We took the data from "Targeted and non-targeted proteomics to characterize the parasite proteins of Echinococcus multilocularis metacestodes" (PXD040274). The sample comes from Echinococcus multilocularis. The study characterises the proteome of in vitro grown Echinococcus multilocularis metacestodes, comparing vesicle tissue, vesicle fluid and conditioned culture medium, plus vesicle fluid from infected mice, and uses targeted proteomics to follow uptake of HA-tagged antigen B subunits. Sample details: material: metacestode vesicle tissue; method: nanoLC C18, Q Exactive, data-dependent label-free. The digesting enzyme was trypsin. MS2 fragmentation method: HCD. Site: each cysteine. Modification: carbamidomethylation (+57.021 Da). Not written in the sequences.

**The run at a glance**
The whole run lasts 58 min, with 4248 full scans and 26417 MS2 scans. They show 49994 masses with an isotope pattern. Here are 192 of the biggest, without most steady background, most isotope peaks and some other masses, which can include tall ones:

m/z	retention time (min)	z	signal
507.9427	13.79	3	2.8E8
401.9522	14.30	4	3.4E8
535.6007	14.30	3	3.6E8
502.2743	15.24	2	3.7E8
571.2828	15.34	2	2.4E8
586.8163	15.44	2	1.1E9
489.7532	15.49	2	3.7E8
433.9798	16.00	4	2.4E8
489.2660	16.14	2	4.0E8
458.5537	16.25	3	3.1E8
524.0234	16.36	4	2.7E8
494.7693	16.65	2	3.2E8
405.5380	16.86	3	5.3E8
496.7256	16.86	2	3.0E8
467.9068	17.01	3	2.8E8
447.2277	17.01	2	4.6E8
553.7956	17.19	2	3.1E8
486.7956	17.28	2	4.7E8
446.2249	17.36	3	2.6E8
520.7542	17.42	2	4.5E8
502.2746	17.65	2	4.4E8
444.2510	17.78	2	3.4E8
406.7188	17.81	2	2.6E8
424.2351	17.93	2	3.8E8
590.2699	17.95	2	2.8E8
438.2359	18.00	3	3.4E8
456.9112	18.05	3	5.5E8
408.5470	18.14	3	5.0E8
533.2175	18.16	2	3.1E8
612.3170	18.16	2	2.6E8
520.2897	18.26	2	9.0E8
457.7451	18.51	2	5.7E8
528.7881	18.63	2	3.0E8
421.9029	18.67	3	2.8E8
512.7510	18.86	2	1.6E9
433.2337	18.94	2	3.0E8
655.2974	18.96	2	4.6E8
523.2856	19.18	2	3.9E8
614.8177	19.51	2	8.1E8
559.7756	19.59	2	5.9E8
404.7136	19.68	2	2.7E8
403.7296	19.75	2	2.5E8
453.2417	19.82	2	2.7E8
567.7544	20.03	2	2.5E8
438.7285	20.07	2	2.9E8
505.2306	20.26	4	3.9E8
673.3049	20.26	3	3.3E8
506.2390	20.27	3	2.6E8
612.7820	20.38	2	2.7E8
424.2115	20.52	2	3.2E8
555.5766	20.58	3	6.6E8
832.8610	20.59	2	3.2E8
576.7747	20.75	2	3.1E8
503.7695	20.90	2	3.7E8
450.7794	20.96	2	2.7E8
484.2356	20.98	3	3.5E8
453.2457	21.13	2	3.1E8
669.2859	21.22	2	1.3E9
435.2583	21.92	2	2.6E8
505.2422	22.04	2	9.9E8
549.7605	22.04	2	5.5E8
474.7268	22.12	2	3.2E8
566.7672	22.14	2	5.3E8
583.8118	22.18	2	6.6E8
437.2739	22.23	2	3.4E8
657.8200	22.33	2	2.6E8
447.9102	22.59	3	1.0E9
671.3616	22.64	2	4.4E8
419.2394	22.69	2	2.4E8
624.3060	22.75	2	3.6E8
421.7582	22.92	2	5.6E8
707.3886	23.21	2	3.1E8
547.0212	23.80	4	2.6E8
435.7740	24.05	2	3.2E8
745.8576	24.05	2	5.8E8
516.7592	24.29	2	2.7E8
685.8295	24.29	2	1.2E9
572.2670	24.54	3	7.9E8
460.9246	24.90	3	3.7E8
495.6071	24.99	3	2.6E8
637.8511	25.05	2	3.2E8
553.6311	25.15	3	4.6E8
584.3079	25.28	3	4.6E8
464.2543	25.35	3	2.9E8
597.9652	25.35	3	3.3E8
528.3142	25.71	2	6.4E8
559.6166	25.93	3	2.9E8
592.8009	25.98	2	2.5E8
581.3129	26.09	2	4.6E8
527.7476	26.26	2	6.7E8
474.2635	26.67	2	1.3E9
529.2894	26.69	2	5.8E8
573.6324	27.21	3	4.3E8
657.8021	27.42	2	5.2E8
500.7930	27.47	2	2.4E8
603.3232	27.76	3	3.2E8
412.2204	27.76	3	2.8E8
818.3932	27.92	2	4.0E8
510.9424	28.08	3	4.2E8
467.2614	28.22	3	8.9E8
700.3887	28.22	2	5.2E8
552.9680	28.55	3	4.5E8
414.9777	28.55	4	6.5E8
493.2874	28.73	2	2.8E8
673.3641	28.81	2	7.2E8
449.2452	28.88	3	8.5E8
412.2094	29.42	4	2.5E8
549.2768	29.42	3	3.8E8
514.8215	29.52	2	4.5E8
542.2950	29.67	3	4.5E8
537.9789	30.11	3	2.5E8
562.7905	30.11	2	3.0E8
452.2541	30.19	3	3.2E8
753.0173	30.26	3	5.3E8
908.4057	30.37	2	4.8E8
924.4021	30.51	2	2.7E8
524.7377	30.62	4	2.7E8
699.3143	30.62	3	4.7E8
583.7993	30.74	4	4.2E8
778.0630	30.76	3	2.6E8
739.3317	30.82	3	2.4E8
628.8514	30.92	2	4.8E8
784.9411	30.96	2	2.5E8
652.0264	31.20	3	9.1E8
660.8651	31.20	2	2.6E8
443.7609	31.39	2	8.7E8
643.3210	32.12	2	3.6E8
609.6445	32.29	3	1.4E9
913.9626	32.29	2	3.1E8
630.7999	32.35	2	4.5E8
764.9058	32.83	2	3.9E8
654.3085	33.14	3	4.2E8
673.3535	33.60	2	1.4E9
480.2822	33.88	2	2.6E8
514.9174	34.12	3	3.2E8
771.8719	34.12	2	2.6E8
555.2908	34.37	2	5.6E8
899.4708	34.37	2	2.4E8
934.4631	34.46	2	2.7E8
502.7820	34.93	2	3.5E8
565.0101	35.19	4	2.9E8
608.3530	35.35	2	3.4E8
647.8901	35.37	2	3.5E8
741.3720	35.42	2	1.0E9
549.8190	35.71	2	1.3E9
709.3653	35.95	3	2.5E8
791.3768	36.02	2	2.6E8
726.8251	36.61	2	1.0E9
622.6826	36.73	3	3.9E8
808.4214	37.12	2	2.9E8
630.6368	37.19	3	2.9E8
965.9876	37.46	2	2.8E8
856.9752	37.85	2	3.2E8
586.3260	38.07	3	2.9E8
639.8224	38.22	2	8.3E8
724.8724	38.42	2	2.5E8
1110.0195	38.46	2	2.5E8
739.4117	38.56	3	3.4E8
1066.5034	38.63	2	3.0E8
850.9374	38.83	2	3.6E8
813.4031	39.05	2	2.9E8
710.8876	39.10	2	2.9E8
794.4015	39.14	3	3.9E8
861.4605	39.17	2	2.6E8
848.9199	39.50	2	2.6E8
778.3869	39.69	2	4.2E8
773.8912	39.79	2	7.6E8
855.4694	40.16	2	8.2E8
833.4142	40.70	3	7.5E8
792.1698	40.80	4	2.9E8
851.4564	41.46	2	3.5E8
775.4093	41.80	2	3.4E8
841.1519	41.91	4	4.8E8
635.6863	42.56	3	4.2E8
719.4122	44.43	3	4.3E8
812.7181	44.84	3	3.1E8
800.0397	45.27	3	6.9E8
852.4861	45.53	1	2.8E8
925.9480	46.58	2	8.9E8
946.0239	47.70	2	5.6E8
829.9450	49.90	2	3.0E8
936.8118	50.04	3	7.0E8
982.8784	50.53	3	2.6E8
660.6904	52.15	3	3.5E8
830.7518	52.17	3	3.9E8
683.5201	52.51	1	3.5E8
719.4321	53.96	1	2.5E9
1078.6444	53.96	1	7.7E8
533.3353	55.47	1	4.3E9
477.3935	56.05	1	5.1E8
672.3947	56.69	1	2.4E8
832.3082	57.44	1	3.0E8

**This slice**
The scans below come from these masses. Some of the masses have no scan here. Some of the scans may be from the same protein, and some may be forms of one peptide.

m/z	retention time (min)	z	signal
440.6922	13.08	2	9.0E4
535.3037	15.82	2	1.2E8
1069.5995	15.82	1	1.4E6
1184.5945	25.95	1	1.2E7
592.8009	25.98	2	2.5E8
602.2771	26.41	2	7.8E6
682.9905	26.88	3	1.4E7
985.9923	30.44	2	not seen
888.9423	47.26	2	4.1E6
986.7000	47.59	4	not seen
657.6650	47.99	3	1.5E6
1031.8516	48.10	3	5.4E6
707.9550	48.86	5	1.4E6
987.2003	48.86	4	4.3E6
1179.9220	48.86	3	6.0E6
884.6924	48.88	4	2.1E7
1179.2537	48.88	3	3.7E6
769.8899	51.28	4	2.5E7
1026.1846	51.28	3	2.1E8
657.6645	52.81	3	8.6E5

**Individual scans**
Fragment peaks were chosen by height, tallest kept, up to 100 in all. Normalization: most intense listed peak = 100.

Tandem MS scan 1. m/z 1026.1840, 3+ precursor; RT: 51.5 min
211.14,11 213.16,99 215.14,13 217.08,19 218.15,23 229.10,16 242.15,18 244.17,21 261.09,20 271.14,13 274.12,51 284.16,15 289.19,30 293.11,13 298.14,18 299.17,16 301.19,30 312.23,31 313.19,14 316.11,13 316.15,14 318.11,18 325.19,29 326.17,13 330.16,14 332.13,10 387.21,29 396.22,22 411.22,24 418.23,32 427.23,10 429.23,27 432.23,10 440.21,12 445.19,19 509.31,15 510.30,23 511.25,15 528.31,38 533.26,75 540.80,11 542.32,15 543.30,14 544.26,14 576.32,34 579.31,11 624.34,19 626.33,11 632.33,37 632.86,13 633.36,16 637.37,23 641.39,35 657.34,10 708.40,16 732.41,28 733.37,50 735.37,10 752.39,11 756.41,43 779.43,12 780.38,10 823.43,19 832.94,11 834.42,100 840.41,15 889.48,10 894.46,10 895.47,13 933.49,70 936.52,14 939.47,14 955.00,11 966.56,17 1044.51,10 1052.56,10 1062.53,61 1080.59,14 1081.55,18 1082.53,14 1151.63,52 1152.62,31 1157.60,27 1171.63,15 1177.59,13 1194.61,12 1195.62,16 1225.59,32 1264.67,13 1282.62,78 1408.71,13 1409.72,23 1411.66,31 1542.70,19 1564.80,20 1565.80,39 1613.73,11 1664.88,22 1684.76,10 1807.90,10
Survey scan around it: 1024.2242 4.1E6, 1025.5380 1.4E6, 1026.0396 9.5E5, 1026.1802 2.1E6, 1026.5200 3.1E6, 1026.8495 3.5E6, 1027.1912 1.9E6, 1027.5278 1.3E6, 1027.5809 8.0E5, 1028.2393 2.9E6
Peak assignments: 218.15 -> y2 +AK | 289.19 -> y3 +A | 418.23 -> y4 +E | 533.26 -> y5 +D | 632.33 -> y6 +V | 733.37 -> y7 +T | 834.42 -> y8 +T | 933.49 -> y9 +V | 1062.53 -> y10 +E | 1225.59 -> y11 +Y | 1282.62 -> y12 +G | 1411.66 -> y13 +E | 1542.70 -> y14 +M | 1613.73 -> y15 +A | 1684.76 -> y16 +A | 213.16 -> b2 +VL | 312.23 -> b3 +V | 528.31 -> b5 +SE | 641.39 -> b6 +I | 756.41 -> b7 +D | 966.56 -> b9 +PI | 1080.59 -> b10 +N | 1151.63 -> b11 +A | 1044.51 -> y10-H2O | 510.30 -> b5-H2O | 211.14 -> int. PI | 217.08 -> int. SE | 242.15 -> int. LQ | 261.09 -> int. ME | 271.14 -> int. QAA | 274.12 -> int. AAM | 293.11 -> int. YE | 299.17 -> int. INA | 313.19 -> int. ALQ | 316.11 -> int. DEA | 318.11 -> int. MEG | 325.19 -> int. PIN | 326.17 -> int. IDP | 330.16 -> int. SEI | 332.13 -> int. AME | 396.22 -> int. PINA | 429.23 -> int. LVSE | 440.21 -> int. DPIN | 445.19 -> int. SEID | 509.31 -> int. PINAL | 637.37 -> int. PINALQ
First choice: VLVSEIDPINALQAAMEGYEVTTVDEAAK
Confidence: high, 99%

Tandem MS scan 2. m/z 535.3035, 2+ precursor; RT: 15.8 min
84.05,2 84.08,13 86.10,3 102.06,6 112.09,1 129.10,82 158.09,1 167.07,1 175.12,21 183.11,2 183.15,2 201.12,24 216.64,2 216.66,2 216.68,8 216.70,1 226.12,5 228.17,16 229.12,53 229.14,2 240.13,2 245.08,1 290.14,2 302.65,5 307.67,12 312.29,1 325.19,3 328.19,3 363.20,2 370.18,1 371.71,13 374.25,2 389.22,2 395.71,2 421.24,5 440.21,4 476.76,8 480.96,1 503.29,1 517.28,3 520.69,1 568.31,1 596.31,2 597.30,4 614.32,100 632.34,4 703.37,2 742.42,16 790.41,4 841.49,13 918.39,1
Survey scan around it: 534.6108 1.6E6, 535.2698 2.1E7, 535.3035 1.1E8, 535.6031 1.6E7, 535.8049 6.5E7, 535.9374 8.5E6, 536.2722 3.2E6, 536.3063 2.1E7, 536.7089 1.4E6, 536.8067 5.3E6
Peak assignments: 175.12 -> y1 +R | 290.14 -> y2 +D | 389.22 -> y3 +V | 517.28 -> y4 +Q | 614.32 -> y5 +P | 307.67 -> y5^2+ | 742.42 -> y6 +K | 371.71 -> y6^2+ | 841.49 -> y7 +V | 421.24 -> y7^2+ | 229.12 -> b2 +VE | 328.19 -> b3 +V | 158.09 -> y1-NH3 | 596.31 -> y5-H2O | 597.30 -> y5-NH3 | 363.20 -> y6-NH3^2+ | 476.76 -> y8-H2O^2+ | 201.12 -> a2 | 226.12 -> int. PQ | 228.17 -> int. VK | 325.19 -> int. PQV | 440.21 -> int. PQVD | 84.05 -> imm. E-H2O | 84.08 -> imm. K-NH3 | 102.06 -> imm. E | 112.09 -> imm. R-NH3
First choice: VEVKPQVDR
Confidence: high, 99%
Probable second peptide in the scan: QKIEDEASAEEARK (3+), giving 503.29 -> y4 | 632.34 -> y5 | 703.37 -> y6 | 790.41 -> y7

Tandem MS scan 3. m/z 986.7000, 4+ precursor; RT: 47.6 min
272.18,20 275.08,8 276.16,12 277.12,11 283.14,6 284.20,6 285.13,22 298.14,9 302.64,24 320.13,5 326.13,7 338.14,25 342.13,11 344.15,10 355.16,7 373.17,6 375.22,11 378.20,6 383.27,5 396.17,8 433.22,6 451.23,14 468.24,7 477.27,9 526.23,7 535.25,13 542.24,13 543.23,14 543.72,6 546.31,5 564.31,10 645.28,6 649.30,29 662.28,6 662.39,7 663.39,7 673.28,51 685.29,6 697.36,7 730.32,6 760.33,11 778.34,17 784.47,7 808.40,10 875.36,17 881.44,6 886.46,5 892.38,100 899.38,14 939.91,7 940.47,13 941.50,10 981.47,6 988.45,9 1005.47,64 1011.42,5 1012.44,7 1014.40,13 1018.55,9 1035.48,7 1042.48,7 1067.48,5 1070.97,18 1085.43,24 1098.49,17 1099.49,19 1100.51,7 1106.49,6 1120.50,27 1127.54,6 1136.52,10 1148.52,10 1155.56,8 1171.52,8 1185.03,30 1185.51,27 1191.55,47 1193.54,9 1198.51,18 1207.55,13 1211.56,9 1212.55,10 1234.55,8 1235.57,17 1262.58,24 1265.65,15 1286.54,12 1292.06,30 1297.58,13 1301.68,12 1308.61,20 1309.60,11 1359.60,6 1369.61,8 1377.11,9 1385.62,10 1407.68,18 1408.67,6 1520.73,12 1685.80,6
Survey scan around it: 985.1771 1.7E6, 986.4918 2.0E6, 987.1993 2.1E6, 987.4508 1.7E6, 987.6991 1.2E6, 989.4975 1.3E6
Peak assignments: 276.16 -> y2 +EK | 375.22 -> y3 +V | 535.25 -> y4 +C | 649.30 -> y5 +N | 778.34 -> y6 +E | 892.38 -> y7 +N | 1005.47 -> y8 +L | 1191.55 -> y9 +W | 1262.58 -> y10 +A | 285.13 -> b2 +HF | 542.24 -> b4 +EQ | 673.28 -> b5 +M | 899.38 -> b7 +PE | 1014.40 -> b8 +D | 1085.43 -> b9 +A | 543.23 -> b9^2+ | 1198.51 -> b10 +I | 1297.58 -> b11 +V | 939.91 -> b16^2+ | 1070.97 -> b18^2+ +FD | 1120.50 -> b19^2+ +V | 1185.03 -> b20^2+ +E | 1234.55 -> b21^2+ +V | 1292.06 -> b22^2+ +D | 1377.11 -> b24^2+ +VA | 760.33 -> y6-H2O | 875.36 -> y7-NH3 | 988.45 -> y8-NH3 | 730.32 -> y12-NH3^2+ | 1235.57 -> y21-NH3^2+ | 396.17 -> b3-H2O | 645.28 -> a5 | 275.08 -> int. CN | 277.12 -> int. FE | 284.20 -> int. AIV | 326.13 -> int. DVE-H2O | 342.13 -> int. PED | 344.15 -> int. DVE
First choice: HFEQMPEDAIVCNIGHFDVEVDVAWLNENCVEK
Confidence: high, 99%

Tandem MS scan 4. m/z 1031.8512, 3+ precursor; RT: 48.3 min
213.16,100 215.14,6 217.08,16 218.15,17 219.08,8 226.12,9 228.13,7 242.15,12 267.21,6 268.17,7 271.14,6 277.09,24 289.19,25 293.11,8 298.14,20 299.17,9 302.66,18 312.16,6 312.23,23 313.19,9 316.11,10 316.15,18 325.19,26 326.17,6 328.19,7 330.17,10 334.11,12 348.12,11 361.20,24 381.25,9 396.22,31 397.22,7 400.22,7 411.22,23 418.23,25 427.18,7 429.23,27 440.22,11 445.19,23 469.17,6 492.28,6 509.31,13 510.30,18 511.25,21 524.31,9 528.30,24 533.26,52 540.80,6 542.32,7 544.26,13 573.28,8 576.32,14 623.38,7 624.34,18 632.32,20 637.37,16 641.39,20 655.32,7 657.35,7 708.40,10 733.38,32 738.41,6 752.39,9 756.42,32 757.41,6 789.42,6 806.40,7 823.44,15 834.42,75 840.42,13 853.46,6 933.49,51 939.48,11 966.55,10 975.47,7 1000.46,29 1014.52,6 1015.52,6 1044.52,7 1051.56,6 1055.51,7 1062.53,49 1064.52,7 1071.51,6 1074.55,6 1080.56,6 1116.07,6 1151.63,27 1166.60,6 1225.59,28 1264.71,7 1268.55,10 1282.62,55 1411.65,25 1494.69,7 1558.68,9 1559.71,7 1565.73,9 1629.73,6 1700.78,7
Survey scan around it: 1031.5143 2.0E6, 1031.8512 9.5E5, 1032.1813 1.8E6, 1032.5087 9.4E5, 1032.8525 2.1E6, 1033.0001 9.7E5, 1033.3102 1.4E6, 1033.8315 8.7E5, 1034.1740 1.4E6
Peak assignments: 218.15 -> y2 +AK | 289.19 -> y3 +A | 418.23 -> y4 +E | 533.26 -> y5 +D | 632.32 -> y6 +V | 733.38 -> y7 +T | 834.42 -> y8 +T | 933.49 -> y9 +V | 1062.53 -> y10 +E | 1225.59 -> y11 +Y | 1282.62 -> y12 +G | 1411.65 -> y13 +E | 1558.68 -> y14 +M(ox) | 1629.73 -> y15 +A | 1700.78 -> y16 +A | 213.16 -> b2 +VL | 312.23 -> b3 +V | 528.30 -> b5 +SE | 641.39 -> b6 +I | 756.42 -> b7 +D | 853.46 -> b8 +P | 966.55 -> b9 +I | 1151.63 -> b11 +NA | 1264.71 -> b12 +L | 400.22 -> y4-H2O | 1044.52 -> y10-H2O | 1494.69 -> y14-CH4SO | 1565.73 -> y15-CH4SO | 381.25 -> b4-H2O | 510.30 -> b5-H2O | 623.38 -> b6-H2O | 738.41 -> b7-H2O | 217.08 -> int. SE | 219.08 -> int. AM(ox) | 228.13 -> int. IN | 242.15 -> int. LQ | 271.14 -> int. QAA | 277.09 -> int. M(ox)E | 293.11 -> int. YE | 298.14 -> int. VSE-H2O | 299.17 -> int. INA | 312.16 -> int. SEI-H2O | 313.19 -> int. ALQ | 316.15 -> int. VSE | 325.19 -> int. PIN | 326.17 -> int. IDP | 330.17 -> int. SEI | 334.11 -> int. M(ox)EG | 348.12 -> int. AM(ox)E | 396.22 -> int. PINA | 429.23 -> int. LVSE | 440.22 -> int. DPIN | 445.19 -> int. SEID | 509.31 -> int. PINAL
First choice: VLVSEIDPINALQAAM(ox)EGYEVTTVDEAAK selected as M+1
Confidence: high, 99%

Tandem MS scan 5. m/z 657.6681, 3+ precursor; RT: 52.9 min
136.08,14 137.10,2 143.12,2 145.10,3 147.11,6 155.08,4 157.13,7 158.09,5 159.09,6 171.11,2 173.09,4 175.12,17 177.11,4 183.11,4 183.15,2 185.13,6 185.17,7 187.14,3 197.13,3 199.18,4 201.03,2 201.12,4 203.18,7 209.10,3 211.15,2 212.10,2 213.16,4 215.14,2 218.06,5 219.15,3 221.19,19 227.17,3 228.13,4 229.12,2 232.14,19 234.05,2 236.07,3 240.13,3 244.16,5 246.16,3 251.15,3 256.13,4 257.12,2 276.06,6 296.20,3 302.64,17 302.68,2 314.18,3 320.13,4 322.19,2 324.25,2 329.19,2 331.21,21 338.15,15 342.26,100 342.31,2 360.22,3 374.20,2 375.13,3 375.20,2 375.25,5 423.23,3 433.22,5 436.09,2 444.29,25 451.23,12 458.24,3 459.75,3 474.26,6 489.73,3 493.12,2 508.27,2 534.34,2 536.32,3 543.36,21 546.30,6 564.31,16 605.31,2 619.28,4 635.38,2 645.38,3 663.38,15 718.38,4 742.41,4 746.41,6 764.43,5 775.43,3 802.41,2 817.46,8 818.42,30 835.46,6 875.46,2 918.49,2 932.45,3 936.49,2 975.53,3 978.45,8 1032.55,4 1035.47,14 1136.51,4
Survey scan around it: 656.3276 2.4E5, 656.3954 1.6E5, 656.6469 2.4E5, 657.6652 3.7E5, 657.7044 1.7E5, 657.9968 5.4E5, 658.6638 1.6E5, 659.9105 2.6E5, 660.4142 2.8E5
Peak assignments: 175.12 -> y1 +R | 232.14 -> y2 +G | 331.21 -> y3 +V | 444.29 -> y4 +I | 543.36 -> y5 +V | 818.42 -> y7 +CD | 978.45 -> y8 +C | 489.73 -> y8^2+ | 1035.47 -> y9 +G | 1136.51 -> y10 +T | 338.15 -> b3 +EAH | 451.23 -> b4 +I | 564.31 -> b5 +L | 663.38 -> b6 +V | 764.43 -> b7 +T | 835.46 -> b8 +A | 158.09 -> y1-NH3 | 314.18 -> y3-NH3 | 320.13 -> b3-H2O | 433.22 -> b4-H2O | 546.30 -> b5-H2O | 645.38 -> b6-H2O | 746.41 -> b7-H2O | 817.46 -> b8-H2O | 459.75 -> b9-H2O^2+ | 975.53 -> b10-H2O | 173.09 -> a2 | 423.23 -> a4 | 536.32 -> a5 | 183.11 -> int. VT-H2O | 185.17 -> int. LV-CO | 199.18 -> int. IL-CO | 201.12 -> int. VT | 209.10 -> int. AH | 213.16 -> int. LV | 218.06 -> int. GC | 227.17 -> int. IL | 251.15 -> int. HI | 276.06 -> int. CD | 322.19 -> int. AHI | 375.13 -> int. CDV | 436.09 -> int. CCD | 493.12 -> int. GCCD
First choice: EAHILVTATGCCDVIVGR
Confidence: fairly high, 90%

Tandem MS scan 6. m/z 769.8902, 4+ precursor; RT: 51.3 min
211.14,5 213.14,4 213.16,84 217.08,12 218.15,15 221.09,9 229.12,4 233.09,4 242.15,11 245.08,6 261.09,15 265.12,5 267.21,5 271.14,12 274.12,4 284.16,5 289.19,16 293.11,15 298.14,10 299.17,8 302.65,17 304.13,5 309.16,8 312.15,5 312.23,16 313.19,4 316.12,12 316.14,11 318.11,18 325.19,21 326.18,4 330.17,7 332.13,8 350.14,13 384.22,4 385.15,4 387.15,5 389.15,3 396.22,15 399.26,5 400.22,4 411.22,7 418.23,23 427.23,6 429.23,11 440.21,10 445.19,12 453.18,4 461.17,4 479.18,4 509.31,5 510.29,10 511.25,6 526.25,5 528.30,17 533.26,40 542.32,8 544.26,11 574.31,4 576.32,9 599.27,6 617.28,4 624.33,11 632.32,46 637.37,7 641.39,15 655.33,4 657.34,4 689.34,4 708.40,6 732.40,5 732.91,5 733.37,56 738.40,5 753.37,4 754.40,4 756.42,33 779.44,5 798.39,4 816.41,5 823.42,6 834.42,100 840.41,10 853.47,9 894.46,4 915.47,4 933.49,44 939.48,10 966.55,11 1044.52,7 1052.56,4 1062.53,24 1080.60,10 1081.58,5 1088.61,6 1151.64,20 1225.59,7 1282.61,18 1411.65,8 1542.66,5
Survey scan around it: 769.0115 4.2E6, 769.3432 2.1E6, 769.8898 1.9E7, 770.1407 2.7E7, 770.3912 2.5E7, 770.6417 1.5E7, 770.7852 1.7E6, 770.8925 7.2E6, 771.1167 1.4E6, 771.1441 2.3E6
Same neutral mass as scan 1, at another charge and at about the same time. Recurring here: that scan's y6, y7, y8, y9, y10, y11, y12 and y13.
Peak assignments: 218.15 -> y2 +AK | 289.19 -> y3 +A | 418.23 -> y4 +E | 533.26 -> y5 +D | 632.32 -> y6 +V | 733.37 -> y7 +T | 834.42 -> y8 +T | 933.49 -> y9 +V | 1062.53 -> y10 +E | 1225.59 -> y11 +Y | 1282.61 -> y12 +G | 1411.65 -> y13 +E | 213.16 -> b2 +VL | 312.23 -> b3 +V | 399.26 -> b4 +S | 528.30 -> b5 +E | 641.39 -> b6 +I | 756.42 -> b7 +D | 853.47 -> b8 +P | 966.55 -> b9 +I | 1080.60 -> b10 +N | 1151.64 -> b11 +A | 400.22 -> y4-H2O | 816.41 -> y8-H2O | 915.47 -> y9-H2O | 1044.52 -> y10-H2O | 510.29 -> b5-H2O | 738.40 -> b7-H2O | 211.14 -> int. PI | 217.08 -> int. SE | 221.09 -> int. GY | 229.12 -> int. ID | 233.09 -> int. ME-CO | 242.15 -> int. LQ | 245.08 -> int. DE | 261.09 -> int. ME | 265.12 -> int. YE-CO | 271.14 -> int. QAA | 274.12 -> int. AAM | 293.11 -> int. YE | 299.17 -> int. INA | 312.15 -> int. SEI-H2O | 313.19 -> int. ALQ | 316.12 -> int. DEA | 318.11 -> int. MEG | 325.19 -> int. PIN | 330.17 -> int. SEI | 332.13 -> int. AME | 350.14 -> int. EGY | 384.22 -> int. ALQA | 387.15 -> int. DEAA | 389.15 -> int. AMEG | 396.22 -> int. PINA | 429.23 -> int. LVSE | 440.21 -> int. DPIN | 445.19 -> int. SEID | 479.18 -> int. EGYE | 509.31 -> int. PINAL | 637.37 -> int. PINALQ
First choice: VLVSEIDPINALQAAMEGYEVTTVDEAAK
Confidence: high, 99%

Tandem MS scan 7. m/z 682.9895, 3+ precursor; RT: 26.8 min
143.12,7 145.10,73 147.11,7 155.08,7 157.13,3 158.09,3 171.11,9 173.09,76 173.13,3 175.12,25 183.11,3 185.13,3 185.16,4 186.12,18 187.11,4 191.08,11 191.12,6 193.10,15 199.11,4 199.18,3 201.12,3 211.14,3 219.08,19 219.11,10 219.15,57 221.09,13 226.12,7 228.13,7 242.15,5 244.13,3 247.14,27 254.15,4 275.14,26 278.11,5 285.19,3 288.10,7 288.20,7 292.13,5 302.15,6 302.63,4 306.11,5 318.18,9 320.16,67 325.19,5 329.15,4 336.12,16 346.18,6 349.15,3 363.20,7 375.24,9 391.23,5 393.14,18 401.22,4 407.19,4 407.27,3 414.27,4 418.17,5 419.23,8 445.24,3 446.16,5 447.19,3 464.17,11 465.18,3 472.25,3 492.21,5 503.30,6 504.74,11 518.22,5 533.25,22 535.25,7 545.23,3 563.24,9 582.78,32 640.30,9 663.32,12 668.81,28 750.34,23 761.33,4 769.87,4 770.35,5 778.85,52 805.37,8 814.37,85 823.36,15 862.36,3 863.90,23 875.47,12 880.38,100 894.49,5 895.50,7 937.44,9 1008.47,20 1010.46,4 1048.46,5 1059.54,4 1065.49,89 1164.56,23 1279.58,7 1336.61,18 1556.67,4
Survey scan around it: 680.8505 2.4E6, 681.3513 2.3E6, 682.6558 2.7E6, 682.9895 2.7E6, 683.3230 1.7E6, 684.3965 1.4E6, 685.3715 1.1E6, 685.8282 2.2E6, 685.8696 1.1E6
Peak assignments: 175.12 -> y1 +R | 288.20 -> y2 +L | 375.24 -> y3 +S | 503.30 -> y4 +Q | 663.32 -> y5 +C | 823.36 -> y6 +C | 880.38 -> y7 +G | 1008.47 -> y8 +K | 504.74 -> y8^2+ | 1065.49 -> y9 +G | 533.25 -> y9^2+ | 1164.56 -> y10 +V | 582.78 -> y10^2+ | 1279.58 -> y11 +D | 640.30 -> y11^2+ | 1336.61 -> y12 +G | 668.81 -> y12^2+ | 750.34 -> y13^2+ +Y | 778.85 -> y14^2+ +G | 814.37 -> y15^2+ +A | 863.90 -> y16^2+ +V | 937.44 -> y17^2+ +F | 173.09 -> b2 +TA | 320.16 -> b3 +F | 419.23 -> b4 +V | 158.09 -> y1-NH3 | 862.36 -> y7-H2O | 1048.46 -> y9-NH3 | 805.37 -> y15-H2O^2+ | 155.08 -> b2-H2O | 302.15 -> b3-H2O | 401.22 -> b4-H2O | 472.25 -> b5-H2O | 145.10 -> a2 | 391.23 -> a4 | 143.12 -> int. VA-CO | 171.11 -> int. VA | 173.13 -> int. SL-CO | 183.11 -> int. SL-H2O | 186.12 -> int. GK | 191.12 -> int. AF-CO | 193.10 -> int. GY-CO | 201.12 -> int. SL | 219.11 -> int. AF | 219.15 -> int. FV-CO | 221.09 -> int. GY | 228.13 -> int. VAG | 247.14 -> int. FV | 278.11 -> int. GYG | 285.19 -> int. VGK | 292.13 -> int. AGY | 318.18 -> int. AFV | 329.15 -> int. GDVG | 336.12 -> int. YGD | 349.15 -> int. AGYG | 393.14 -> int. GYGD
First choice: TAFVAGYGDVGKGCCQSLR selected as M+1
Confidence: high, 99%

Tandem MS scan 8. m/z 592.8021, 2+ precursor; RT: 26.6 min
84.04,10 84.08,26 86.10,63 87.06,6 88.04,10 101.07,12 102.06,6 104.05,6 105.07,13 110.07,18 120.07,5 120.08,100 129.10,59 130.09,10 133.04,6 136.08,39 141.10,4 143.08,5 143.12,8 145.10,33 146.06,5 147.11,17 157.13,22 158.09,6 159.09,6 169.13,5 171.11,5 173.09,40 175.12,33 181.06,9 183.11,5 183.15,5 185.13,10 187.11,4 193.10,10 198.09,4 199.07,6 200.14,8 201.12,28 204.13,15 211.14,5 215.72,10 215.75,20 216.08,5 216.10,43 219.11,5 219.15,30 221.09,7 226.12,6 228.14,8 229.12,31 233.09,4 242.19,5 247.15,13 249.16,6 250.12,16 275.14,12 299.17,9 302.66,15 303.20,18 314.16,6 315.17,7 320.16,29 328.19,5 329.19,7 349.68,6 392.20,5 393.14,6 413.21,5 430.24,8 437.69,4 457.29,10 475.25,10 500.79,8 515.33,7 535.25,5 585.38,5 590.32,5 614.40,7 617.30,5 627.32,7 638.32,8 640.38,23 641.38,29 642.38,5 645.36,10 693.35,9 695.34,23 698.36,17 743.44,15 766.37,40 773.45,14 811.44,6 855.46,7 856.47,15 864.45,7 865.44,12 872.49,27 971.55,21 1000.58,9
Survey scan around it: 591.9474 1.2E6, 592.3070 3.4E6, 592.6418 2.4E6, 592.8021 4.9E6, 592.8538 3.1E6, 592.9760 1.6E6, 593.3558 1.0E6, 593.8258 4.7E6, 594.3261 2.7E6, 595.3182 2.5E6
Peak assignments: 147.11 -> y1 +K | 204.13 -> y2 +G | 303.20 -> y3 +V | 475.25 -> y5 +GD | 638.32 -> y6 +Y | 695.34 -> y7 +G | 766.37 -> y8 +A | 865.44 -> y9 +V | 173.09 -> b2 +TA | 320.16 -> b3 +F | 129.10 -> y1-H2O | 130.09 -> y1-NH3 | 187.11 -> y2-NH3 | 145.10 -> a2 | 228.14 -> int. VAG | 393.14 -> int. GYGD | 84.08 -> imm. K-NH3 | 88.04 -> imm. D | 120.08 -> imm. F | 136.08 -> imm. Y
First choice: TAFVAGYGDVGK
Confidence: high, 99%

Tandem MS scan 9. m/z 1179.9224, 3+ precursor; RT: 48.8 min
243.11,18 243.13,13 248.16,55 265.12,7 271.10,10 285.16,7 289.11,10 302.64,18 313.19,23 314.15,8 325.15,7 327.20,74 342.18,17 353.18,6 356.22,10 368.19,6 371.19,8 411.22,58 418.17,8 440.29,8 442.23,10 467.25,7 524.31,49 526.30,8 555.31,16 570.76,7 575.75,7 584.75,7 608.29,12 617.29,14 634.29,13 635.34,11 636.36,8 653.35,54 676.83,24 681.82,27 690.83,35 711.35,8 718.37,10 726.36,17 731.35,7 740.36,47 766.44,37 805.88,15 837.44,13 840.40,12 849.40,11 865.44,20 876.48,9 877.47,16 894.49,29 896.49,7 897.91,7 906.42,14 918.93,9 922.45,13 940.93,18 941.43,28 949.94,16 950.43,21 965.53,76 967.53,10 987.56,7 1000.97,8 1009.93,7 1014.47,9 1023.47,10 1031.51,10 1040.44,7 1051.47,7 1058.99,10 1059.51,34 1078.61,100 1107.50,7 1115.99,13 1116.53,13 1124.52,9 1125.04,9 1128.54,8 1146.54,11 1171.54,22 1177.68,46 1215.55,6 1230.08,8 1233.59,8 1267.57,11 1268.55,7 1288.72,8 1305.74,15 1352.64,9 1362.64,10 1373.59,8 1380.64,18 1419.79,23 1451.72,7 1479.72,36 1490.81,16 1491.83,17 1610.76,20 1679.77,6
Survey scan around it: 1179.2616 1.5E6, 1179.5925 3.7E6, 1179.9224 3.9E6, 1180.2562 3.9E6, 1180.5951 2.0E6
Peak assignments: 248.16 -> y2 +TK | 411.22 -> y3 +Y | 524.31 -> y4 +L | 653.35 -> y5 +E | 766.44 -> y6 +I | 894.49 -> y7 +Q | 965.53 -> y8 +A | 1078.61 -> y9 +L | 1177.68 -> y10 +V | 1305.74 -> y11 +Q | 1419.79 -> y12 +N | 1490.81 -> y13 +A | 327.20 -> b3 +LVN | 440.29 -> b4 +L | 865.44 -> b8 | 922.45 -> b9 +G | 1059.51 -> b10 +H | 1146.54 -> b11 +S | 1233.59 -> b12 +S | 617.29 -> b12^2+ | 1380.64 -> b13 +F | 690.83 -> b13^2+ | 1479.72 -> b14 +V | 740.36 -> b14^2+ | 1610.76 -> b15 +M | 805.88 -> b15^2+ | 849.40 -> b16^2+ +S | 906.42 -> b17^2+ +N | 949.94 -> b18^2+ +S | 1023.47 -> b19^2+ +F | 1058.99 -> b20^2+ +A | 635.34 -> y5-H2O | 876.48 -> y7-H2O | 877.47 -> y7-NH3 | 1288.72 -> y11-NH3 | 711.35 -> b7-NH3 | 1128.54 -> b11-H2O | 1215.55 -> b12-H2O | 608.29 -> b12-H2O^2+ | 1362.64 -> b13-H2O | 681.82 -> b13-H2O^2+ | 731.35 -> b14-H2O^2+ | 1679.77 -> b16-H2O | 840.40 -> b16-H2O^2+ | 897.91 -> b17-NH3^2+ | 940.93 -> b18-H2O^2+ | 941.43 -> b18-NH3^2+ | 1014.47 -> b19-H2O^2+ | 1107.50 -> b21-NH3^2+ | 1171.54 -> b22-NH3^2+ | 837.44 -> a8 | 1031.51 -> a10 | 1451.72 -> a14 | 243.11 -> int. NQ | 243.13 -> int. IE | 265.12 -> int. YT | 271.10 -> int. SNS-H2O | 285.16 -> int. NLG | 289.11 -> int. SNS | 313.19 -> int. LAQ | 314.15 -> int. ANQ | 342.18 -> int. NQV | 353.18 -> int. QIE-H2O | 356.22 -> int. IEL | 371.19 -> int. QIE | 442.23 -> int. AQIE
First choice: LVNLGCAHGHSSFVMSNSFANQVLAQIELYTK selected as M+2
Confidence: high, 99%

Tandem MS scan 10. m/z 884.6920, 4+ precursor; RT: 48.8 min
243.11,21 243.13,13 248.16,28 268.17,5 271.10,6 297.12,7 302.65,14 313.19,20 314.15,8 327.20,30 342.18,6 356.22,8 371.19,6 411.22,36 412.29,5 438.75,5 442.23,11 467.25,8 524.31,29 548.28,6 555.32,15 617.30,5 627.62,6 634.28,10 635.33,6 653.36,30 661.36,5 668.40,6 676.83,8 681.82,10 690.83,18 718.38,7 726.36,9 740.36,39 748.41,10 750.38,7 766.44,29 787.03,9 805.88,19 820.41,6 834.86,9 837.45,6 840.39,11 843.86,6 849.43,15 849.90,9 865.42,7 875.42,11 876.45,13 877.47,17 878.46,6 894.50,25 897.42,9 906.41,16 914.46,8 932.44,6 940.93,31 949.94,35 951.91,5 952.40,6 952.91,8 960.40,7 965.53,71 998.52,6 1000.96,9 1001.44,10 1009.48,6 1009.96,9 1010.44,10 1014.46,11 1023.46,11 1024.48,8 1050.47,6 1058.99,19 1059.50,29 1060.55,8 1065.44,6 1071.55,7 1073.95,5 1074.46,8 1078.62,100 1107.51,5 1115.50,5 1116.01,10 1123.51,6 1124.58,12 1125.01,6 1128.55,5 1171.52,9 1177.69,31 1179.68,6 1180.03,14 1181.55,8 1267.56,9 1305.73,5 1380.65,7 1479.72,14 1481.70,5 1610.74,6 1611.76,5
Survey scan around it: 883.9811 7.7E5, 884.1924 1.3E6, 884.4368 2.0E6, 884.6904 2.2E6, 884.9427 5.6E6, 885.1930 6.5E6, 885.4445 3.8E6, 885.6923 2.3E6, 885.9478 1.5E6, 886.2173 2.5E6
Peak assignments: 248.16 -> y2 +TK | 411.22 -> y3 +Y | 524.31 -> y4 +L | 653.36 -> y5 +E | 766.44 -> y6 +I | 894.50 -> y7 +Q | 965.53 -> y8 +A | 1078.62 -> y9 +L | 1177.69 -> y10 +V | 1305.73 -> y11 +Q | 327.20 -> b3 +LVN | 865.42 -> b8 | 1059.50 -> b10 +GH | 617.30 -> b12^2+ +SS | 1380.65 -> b13 +F | 690.83 -> b13^2+ | 1479.72 -> b14 +V | 740.36 -> b14^2+ | 1610.74 -> b15 +M | 805.88 -> b15^2+ | 906.41 -> b17^2+ +SN | 949.94 -> b18^2+ +S | 1023.46 -> b19^2+ +F | 1058.99 -> b20^2+ +A | 1116.01 -> b21^2+ +N | 1180.03 -> b22^2+ +Q | 787.03 -> b22^3+ | 635.33 -> y5-H2O | 748.41 -> y6-H2O | 877.47 -> y7-NH3 | 438.75 -> y7-H2O^2+ | 1128.55 -> b11-H2O | 681.82 -> b13-H2O^2+ | 840.39 -> b16-H2O^2+ | 897.42 -> b17-H2O^2+ | 940.93 -> b18-H2O^2+ | 1014.46 -> b19-H2O^2+ | 1050.47 -> b20-NH3^2+ | 1107.51 -> b21-NH3^2+ | 1171.52 -> b22-NH3^2+ | 243.11 -> int. NQ | 243.13 -> int. IE | 313.19 -> int. LAQ | 314.15 -> int. ANQ | 342.18 -> int. NQV | 356.22 -> int. IEL | 371.19 -> int. QIE | 442.23 -> int. AQIE
First choice: LVNLGCAHGHSSFVMSNSFANQVLAQIELYTK
Confidence: high, 99%

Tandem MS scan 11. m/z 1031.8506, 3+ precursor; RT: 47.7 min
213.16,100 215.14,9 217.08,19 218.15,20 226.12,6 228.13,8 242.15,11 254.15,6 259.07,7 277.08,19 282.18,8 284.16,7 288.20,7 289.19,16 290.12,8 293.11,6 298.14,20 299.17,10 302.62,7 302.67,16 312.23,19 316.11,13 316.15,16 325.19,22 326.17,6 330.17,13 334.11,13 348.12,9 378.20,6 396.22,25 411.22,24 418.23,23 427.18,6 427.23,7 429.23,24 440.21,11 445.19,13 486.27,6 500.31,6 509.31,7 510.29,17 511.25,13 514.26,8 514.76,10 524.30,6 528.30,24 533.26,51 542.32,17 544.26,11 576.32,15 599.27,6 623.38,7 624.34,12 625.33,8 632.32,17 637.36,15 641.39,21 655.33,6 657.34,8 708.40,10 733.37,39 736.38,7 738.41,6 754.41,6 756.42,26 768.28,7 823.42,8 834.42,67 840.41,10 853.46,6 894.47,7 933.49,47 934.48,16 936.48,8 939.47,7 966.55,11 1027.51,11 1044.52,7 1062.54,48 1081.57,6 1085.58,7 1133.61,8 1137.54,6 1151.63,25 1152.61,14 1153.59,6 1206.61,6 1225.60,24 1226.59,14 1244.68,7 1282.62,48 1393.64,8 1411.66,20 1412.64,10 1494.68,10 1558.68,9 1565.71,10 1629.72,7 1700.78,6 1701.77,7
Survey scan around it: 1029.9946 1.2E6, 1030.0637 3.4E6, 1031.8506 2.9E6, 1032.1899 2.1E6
Peak assignments: 218.15 -> y2 +AK | 289.19 -> y3 +A | 418.23 -> y4 +E | 533.26 -> y5 +D | 632.32 -> y6 +V | 733.37 -> y7 +T | 834.42 -> y8 +T | 933.49 -> y9 +V | 1062.54 -> y10 +E | 1225.60 -> y11 +Y | 1282.62 -> y12 +G | 1411.66 -> y13 +E | 1558.68 -> y14 +M(ox) | 1629.72 -> y15 +A | 1700.78 -> y16 +A | 1226.59 -> y23^2+ | 213.16 -> b2 +VL | 312.23 -> b3 +V | 528.30 -> b5 +SE | 641.39 -> b6 +I | 756.42 -> b7 +D | 853.46 -> b8 +P | 966.55 -> b9 +I | 1151.63 -> b11 +NA | 1044.52 -> y10-H2O | 1393.64 -> y13-H2O | 510.29 -> b5-H2O | 623.38 -> b6-H2O | 738.41 -> b7-H2O | 1133.61 -> b11-H2O | 500.31 -> a5 | 217.08 -> int. SE | 228.13 -> int. IN | 242.15 -> int. LQ | 259.07 -> int. M(ox)E-H2O | 277.08 -> int. M(ox)E | 290.12 -> int. AAM(ox) | 293.11 -> int. YE | 298.14 -> int. VSE-H2O | 299.17 -> int. INA | 316.11 -> int. DEA | 316.15 -> int. VSE | 325.19 -> int. PIN | 326.17 -> int. IDP | 330.17 -> int. SEI | 334.11 -> int. M(ox)EG | 348.12 -> int. AM(ox)E | 396.22 -> int. PINA | 429.23 -> int. LVSE | 440.21 -> int. DPIN | 445.19 -> int. SEID | 509.31 -> int. PINAL | 637.36 -> int. PINALQ
First choice: VLVSEIDPINALQAAM(ox)EGYEVTTVDEAAK selected as M+1
Confidence: high, 99%

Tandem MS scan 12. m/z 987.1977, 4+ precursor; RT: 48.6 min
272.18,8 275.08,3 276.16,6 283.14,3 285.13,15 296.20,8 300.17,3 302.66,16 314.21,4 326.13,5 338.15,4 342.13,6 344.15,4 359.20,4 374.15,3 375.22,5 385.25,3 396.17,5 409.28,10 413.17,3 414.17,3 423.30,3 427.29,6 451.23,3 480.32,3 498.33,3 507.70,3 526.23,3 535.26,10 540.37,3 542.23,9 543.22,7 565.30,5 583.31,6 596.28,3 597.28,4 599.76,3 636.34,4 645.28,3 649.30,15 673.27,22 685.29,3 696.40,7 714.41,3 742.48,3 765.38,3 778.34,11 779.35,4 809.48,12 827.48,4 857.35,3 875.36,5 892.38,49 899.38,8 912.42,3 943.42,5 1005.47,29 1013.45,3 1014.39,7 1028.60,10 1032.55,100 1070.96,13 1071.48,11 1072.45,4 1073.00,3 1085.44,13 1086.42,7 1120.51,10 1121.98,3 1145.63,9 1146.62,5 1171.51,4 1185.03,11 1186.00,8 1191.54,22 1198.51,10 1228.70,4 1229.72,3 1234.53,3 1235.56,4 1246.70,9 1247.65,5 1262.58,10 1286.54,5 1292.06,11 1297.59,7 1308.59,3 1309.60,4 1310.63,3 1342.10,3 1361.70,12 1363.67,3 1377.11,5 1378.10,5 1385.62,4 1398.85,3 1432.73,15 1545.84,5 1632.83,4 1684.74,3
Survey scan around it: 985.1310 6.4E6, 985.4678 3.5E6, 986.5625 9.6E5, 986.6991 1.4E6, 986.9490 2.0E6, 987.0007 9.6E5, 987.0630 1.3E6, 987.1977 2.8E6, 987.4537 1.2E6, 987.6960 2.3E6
Peak assignments: 276.16 -> y2 +EK | 375.22 -> y3 +V | 535.26 -> y4 +C | 649.30 -> y5 +N | 778.34 -> y6 +E | 892.38 -> y7 +N | 1005.47 -> y8 +L | 1191.54 -> y9 +W | 596.28 -> y9^2+ | 1262.58 -> y10 +A | 285.13 -> b2 +HF | 414.17 -> b3 +E | 542.23 -> b4 +Q | 673.27 -> b5 +M | 899.38 -> b7 +PE | 1014.39 -> b8 +D | 507.70 -> b8^2+ | 1085.44 -> b9 +A | 543.22 -> b9^2+ | 1198.51 -> b10 +I | 599.76 -> b10^2+ | 1297.59 -> b11 +V | 1684.74 -> b14 +CNI | 1013.45 -> b17^2+ +GHF | 1070.96 -> b18^2+ +D | 1120.51 -> b19^2+ +V | 1185.03 -> b20^2+ +E | 1234.53 -> b21^2+ +V | 1292.06 -> b22^2+ +D | 1377.11 -> b24^2+ +VA | 875.36 -> y7-NH3 | 1235.56 -> y21-NH3^2+ | 396.17 -> b3-H2O | 645.28 -> a5 | 272.18 -> int. WL-CO | 275.08 -> int. CN | 300.17 -> int. WL | 326.13 -> int. DVE-H2O | 342.13 -> int. PED | 344.15 -> int. DVE | 374.15 -> int. VCN | 413.17 -> int. PEDA
First choice: HFEQMPEDAIVCNIGHFDVEVDVAWLNENCVEK selected as M+2
Confidence: high, 99%

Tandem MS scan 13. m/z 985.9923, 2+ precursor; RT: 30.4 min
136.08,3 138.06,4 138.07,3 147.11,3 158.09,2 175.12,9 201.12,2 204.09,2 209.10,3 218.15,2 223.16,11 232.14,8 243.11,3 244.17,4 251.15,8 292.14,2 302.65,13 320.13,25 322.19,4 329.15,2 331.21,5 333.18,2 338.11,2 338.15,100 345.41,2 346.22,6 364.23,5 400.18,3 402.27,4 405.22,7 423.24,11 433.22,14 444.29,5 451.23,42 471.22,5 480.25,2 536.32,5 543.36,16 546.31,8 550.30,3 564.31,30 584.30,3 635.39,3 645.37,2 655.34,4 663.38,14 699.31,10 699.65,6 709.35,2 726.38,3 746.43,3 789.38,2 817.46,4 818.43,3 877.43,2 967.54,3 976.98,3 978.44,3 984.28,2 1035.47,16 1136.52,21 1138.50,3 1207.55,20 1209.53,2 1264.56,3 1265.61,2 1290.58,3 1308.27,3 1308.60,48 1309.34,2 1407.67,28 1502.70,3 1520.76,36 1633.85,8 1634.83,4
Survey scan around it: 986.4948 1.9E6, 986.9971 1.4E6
The same neutral mass as scan 5, in a different charge state, but 22 min earlier. Recurring here: that scan's y1, y2, y3, y4, y5, y8, y9 and y10.
Peak assignments: 175.12 -> y1 +R | 232.14 -> y2 +G | 331.21 -> y3 +V | 444.29 -> y4 +I | 543.36 -> y5 +V | 978.44 -> y8 +CCD | 1035.47 -> y9 +G | 1136.52 -> y10 +T | 1207.55 -> y11 +A | 1308.60 -> y12 +T | 1407.67 -> y13 +V | 1520.76 -> y14 +L | 1633.85 -> y15 +I | 338.15 -> b3 +EAH | 451.23 -> b4 +I | 564.31 -> b5 +L | 663.38 -> b6 +V | 158.09 -> y1-NH3 | 1290.58 -> y12-H2O | 877.43 -> y16-NH3^2+ | 320.13 -> b3-H2O | 433.22 -> b4-H2O | 546.31 -> b5-H2O | 645.37 -> b6-H2O | 746.43 -> b7-H2O | 817.46 -> b8-H2O | 423.24 -> a4 | 536.32 -> a5 | 976.98 -> precursor-H2O^2+ | 201.12 -> int. VT | 209.10 -> int. AH | 223.16 -> int. HI-CO | 251.15 -> int. HI | 322.19 -> int. AHI | 364.23 -> int. HIL
First choice: EAHILVTATGCCDVIVGR
Confidence: high, 99%

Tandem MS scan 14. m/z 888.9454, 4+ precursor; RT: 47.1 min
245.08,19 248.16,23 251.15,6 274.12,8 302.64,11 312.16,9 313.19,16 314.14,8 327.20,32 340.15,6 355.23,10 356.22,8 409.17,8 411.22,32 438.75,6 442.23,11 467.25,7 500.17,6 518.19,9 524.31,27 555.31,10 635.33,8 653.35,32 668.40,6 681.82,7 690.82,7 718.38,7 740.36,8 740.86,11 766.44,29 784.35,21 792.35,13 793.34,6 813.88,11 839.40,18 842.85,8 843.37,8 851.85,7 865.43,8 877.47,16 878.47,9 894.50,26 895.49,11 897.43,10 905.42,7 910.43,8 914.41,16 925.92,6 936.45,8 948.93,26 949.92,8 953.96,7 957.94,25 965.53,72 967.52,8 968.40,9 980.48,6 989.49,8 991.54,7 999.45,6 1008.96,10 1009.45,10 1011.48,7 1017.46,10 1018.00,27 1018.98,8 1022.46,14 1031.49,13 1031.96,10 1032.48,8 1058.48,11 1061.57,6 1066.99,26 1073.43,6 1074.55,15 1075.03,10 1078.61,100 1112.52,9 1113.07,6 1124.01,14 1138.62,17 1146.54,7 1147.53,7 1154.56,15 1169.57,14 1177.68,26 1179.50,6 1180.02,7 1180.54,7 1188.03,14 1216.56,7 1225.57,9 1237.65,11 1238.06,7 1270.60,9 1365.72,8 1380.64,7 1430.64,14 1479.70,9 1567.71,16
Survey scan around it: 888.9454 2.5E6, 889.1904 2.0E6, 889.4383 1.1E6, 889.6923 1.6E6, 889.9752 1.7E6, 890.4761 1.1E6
Peak assignments: 248.16 -> y2 +TK | 411.22 -> y3 +Y | 524.31 -> y4 +L | 653.35 -> y5 +E | 766.44 -> y6 +I | 894.50 -> y7 +Q | 965.53 -> y8 +A | 1078.61 -> y9 +L | 1177.68 -> y10 +V | 327.20 -> b3 +LVN | 865.43 -> b8 | 1146.54 -> b11 +GHS | 1380.64 -> b13 +SF | 690.82 -> b13^2+ | 1479.70 -> b14 +V | 740.36 -> b14^2+ | 813.88 -> b15^2+ +M(ox) | 914.41 -> b17^2+ +SN | 957.94 -> b18^2+ +S | 1066.99 -> b20^2+ +FA | 1124.01 -> b21^2+ +N | 1188.03 -> b22^2+ +Q | 792.35 -> b22^3+ | 635.33 -> y5-H2O | 877.47 -> y7-NH3 | 438.75 -> y7-H2O^2+ | 1061.57 -> y9-NH3 | 905.42 -> b9-NH3 | 1216.56 -> b12-NH3 | 681.82 -> b13-H2O^2+ | 948.93 -> b18-H2O^2+ | 1022.46 -> b19-H2O^2+ | 1058.48 -> b20-NH3^2+ | 313.19 -> int. LAQ | 314.14 -> int. ANQ | 356.22 -> int. IEL | 442.23 -> int. AQIE | 740.86 -> b14^2+ isotope
First choice: LVNLGCAHGHSSFVM(ox)SNSFANQVLAQIELYTK selected as M+1
Confidence: high, 98%

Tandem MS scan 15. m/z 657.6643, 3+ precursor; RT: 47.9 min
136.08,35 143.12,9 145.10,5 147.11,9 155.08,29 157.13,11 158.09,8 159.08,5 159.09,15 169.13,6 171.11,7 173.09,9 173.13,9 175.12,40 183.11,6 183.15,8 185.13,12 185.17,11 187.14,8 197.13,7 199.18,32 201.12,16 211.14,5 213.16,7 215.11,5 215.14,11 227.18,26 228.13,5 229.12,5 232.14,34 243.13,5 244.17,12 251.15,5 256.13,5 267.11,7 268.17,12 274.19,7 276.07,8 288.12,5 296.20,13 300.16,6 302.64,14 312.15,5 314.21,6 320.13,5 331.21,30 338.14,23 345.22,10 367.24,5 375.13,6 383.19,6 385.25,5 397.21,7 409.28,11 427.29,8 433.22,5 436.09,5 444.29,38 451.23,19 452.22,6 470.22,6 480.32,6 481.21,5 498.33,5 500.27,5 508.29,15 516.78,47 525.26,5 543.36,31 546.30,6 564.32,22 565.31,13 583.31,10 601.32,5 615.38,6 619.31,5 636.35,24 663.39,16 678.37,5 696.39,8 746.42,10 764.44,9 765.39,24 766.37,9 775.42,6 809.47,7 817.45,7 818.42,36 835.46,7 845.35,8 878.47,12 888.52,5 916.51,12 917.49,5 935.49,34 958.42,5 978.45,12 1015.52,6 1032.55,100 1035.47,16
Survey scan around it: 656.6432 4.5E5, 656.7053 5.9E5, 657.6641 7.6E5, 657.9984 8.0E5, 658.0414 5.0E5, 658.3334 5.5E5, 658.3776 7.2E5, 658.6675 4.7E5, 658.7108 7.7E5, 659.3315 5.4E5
Same neutral mass as scan 13, at another charge, but 17 min later. Shared peaks include that scan's b6, y1, y2, y3, y4, y5, y8 and y9.
Peak assignments: 175.12 -> y1 +R | 232.14 -> y2 +G | 331.21 -> y3 +V | 444.29 -> y4 +I | 543.36 -> y5 +V | 818.42 -> y7 +CD | 978.45 -> y8 +C | 1035.47 -> y9 +G | 338.14 -> b3 +EAH | 451.23 -> b4 +I | 564.32 -> b5 +L | 663.39 -> b6 +V | 764.44 -> b7 +T | 835.46 -> b8 +A | 158.09 -> y1-NH3 | 215.11 -> y2-NH3 | 481.21 -> y8-NH3^2+ | 320.13 -> b3-H2O | 433.22 -> b4-H2O | 546.30 -> b5-H2O | 746.42 -> b7-H2O | 817.45 -> b8-H2O | 173.09 -> a2 | 296.20 -> int. LVT-H2O | 314.21 -> int. LVT | 375.13 -> int. CDV | 436.09 -> int. CCD
First choice: EAHILVTATGCCDVIVGR
Confidence: high, 99%
Probable second peptide in the scan: ILLSLADTIPGLEQYAVR (3+), giving 227.18 -> b2 | 274.19 -> y2 | 345.22 -> y3 | 427.29 -> b4 | 636.35 -> y5 | 765.39 -> y6 | 878.47 -> y7 | 935.49 -> y8 | 1032.55 -> y9

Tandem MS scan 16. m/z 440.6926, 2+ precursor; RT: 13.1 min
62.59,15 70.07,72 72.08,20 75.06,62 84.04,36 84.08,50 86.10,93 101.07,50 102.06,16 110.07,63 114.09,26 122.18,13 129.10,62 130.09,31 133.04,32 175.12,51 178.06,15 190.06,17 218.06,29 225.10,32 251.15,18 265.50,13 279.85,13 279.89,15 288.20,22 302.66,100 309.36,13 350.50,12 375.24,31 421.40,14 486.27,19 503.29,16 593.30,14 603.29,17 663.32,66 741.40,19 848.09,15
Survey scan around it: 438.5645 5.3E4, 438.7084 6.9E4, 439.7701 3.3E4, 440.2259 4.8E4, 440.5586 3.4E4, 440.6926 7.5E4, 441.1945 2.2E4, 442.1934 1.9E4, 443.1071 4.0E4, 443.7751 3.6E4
Peak assignments: 175.12 -> y1 +R | 288.20 -> y2 +L | 375.24 -> y3 +S | 503.29 -> y4 +Q | 663.32 -> y5 +C | 218.06 -> b2 +GC | 486.27 -> y4-NH3 | 190.06 -> a2 | 84.04 -> imm. Q-NH3 | 86.10 -> imm. L/I | 101.07 -> imm. Q | 133.04 -> imm. C(cam)
First choice: GCCQSLR
Confidence: high, 99%

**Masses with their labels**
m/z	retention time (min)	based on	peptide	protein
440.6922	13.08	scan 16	GCCQSLR	Adenosylhomocysteinase (A0A087VXV3)
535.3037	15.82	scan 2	VEVKPQVDR	Adenosylhomocysteinase (A0A087VXV3)
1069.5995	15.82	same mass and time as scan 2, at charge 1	VEVKPQVDR	Adenosylhomocysteinase (A0A087VXV3)
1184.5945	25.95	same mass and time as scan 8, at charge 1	TAFVAGYGDVGK	Adenosylhomocysteinase (A0A087VXV3)
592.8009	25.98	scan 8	TAFVAGYGDVGK	Adenosylhomocysteinase (A0A087VXV3)
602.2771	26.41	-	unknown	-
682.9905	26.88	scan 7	TAFVAGYGDVGKGCCQSLR selected as M+1	Adenosylhomocysteinase (A0A087VXV3)
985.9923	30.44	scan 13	EAHILVTATGCCDVIVGR	Adenosylhomocysteinase (A0A087VXV3)
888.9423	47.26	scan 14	LVNLGCAHGHSSFVM(ox)SNSFANQVLAQIELYTK selected as M+1	Adenosylhomocysteinase (A0A087VXV3)
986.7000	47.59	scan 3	HFEQMPEDAIVCNIGHFDVEVDVAWLNENCVEK	Adenosylhomocysteinase (A0A087VXV3)
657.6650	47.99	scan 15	EAHILVTATGCCDVIVGR	Adenosylhomocysteinase (A0A087VXV3)
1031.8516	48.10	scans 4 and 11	VLVSEIDPINALQAAM(ox)EGYEVTTVDEAAK selected as M+1	Adenosylhomocysteinase (A0A087VXV3)
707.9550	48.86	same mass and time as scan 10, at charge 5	LVNLGCAHGHSSFVMSNSFANQVLAQIELYTK	Adenosylhomocysteinase (A0A087VXV3)
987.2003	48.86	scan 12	HFEQMPEDAIVCNIGHFDVEVDVAWLNENCVEK selected as M+2	Adenosylhomocysteinase (A0A087VXV3)
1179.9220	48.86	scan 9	LVNLGCAHGHSSFVMSNSFANQVLAQIELYTK selected as M+2	Adenosylhomocysteinase (A0A087VXV3)
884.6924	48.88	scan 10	LVNLGCAHGHSSFVMSNSFANQVLAQIELYTK	Adenosylhomocysteinase (A0A087VXV3)
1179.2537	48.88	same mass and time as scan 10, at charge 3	LVNLGCAHGHSSFVMSNSFANQVLAQIELYTK	Adenosylhomocysteinase (A0A087VXV3)
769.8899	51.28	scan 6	VLVSEIDPINALQAAMEGYEVTTVDEAAK	Adenosylhomocysteinase (A0A087VXV3)
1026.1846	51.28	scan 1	VLVSEIDPINALQAAMEGYEVTTVDEAAK	Adenosylhomocysteinase (A0A087VXV3)
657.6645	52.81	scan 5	EAHILVTATGCCDVIVGR	Adenosylhomocysteinase (A0A087VXV3)

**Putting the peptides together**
- Scans 1, 2, 3, 4, 5, 6, 7, 8, 9, 10, 11, 12, 13, 14, 15 and 16: 8 peptides of Adenosylhomocysteinase (EmuJ_000076900, A0A087VXV3). These scans cover residues 213-231, 237-325 and 342-373 of its 438 residues.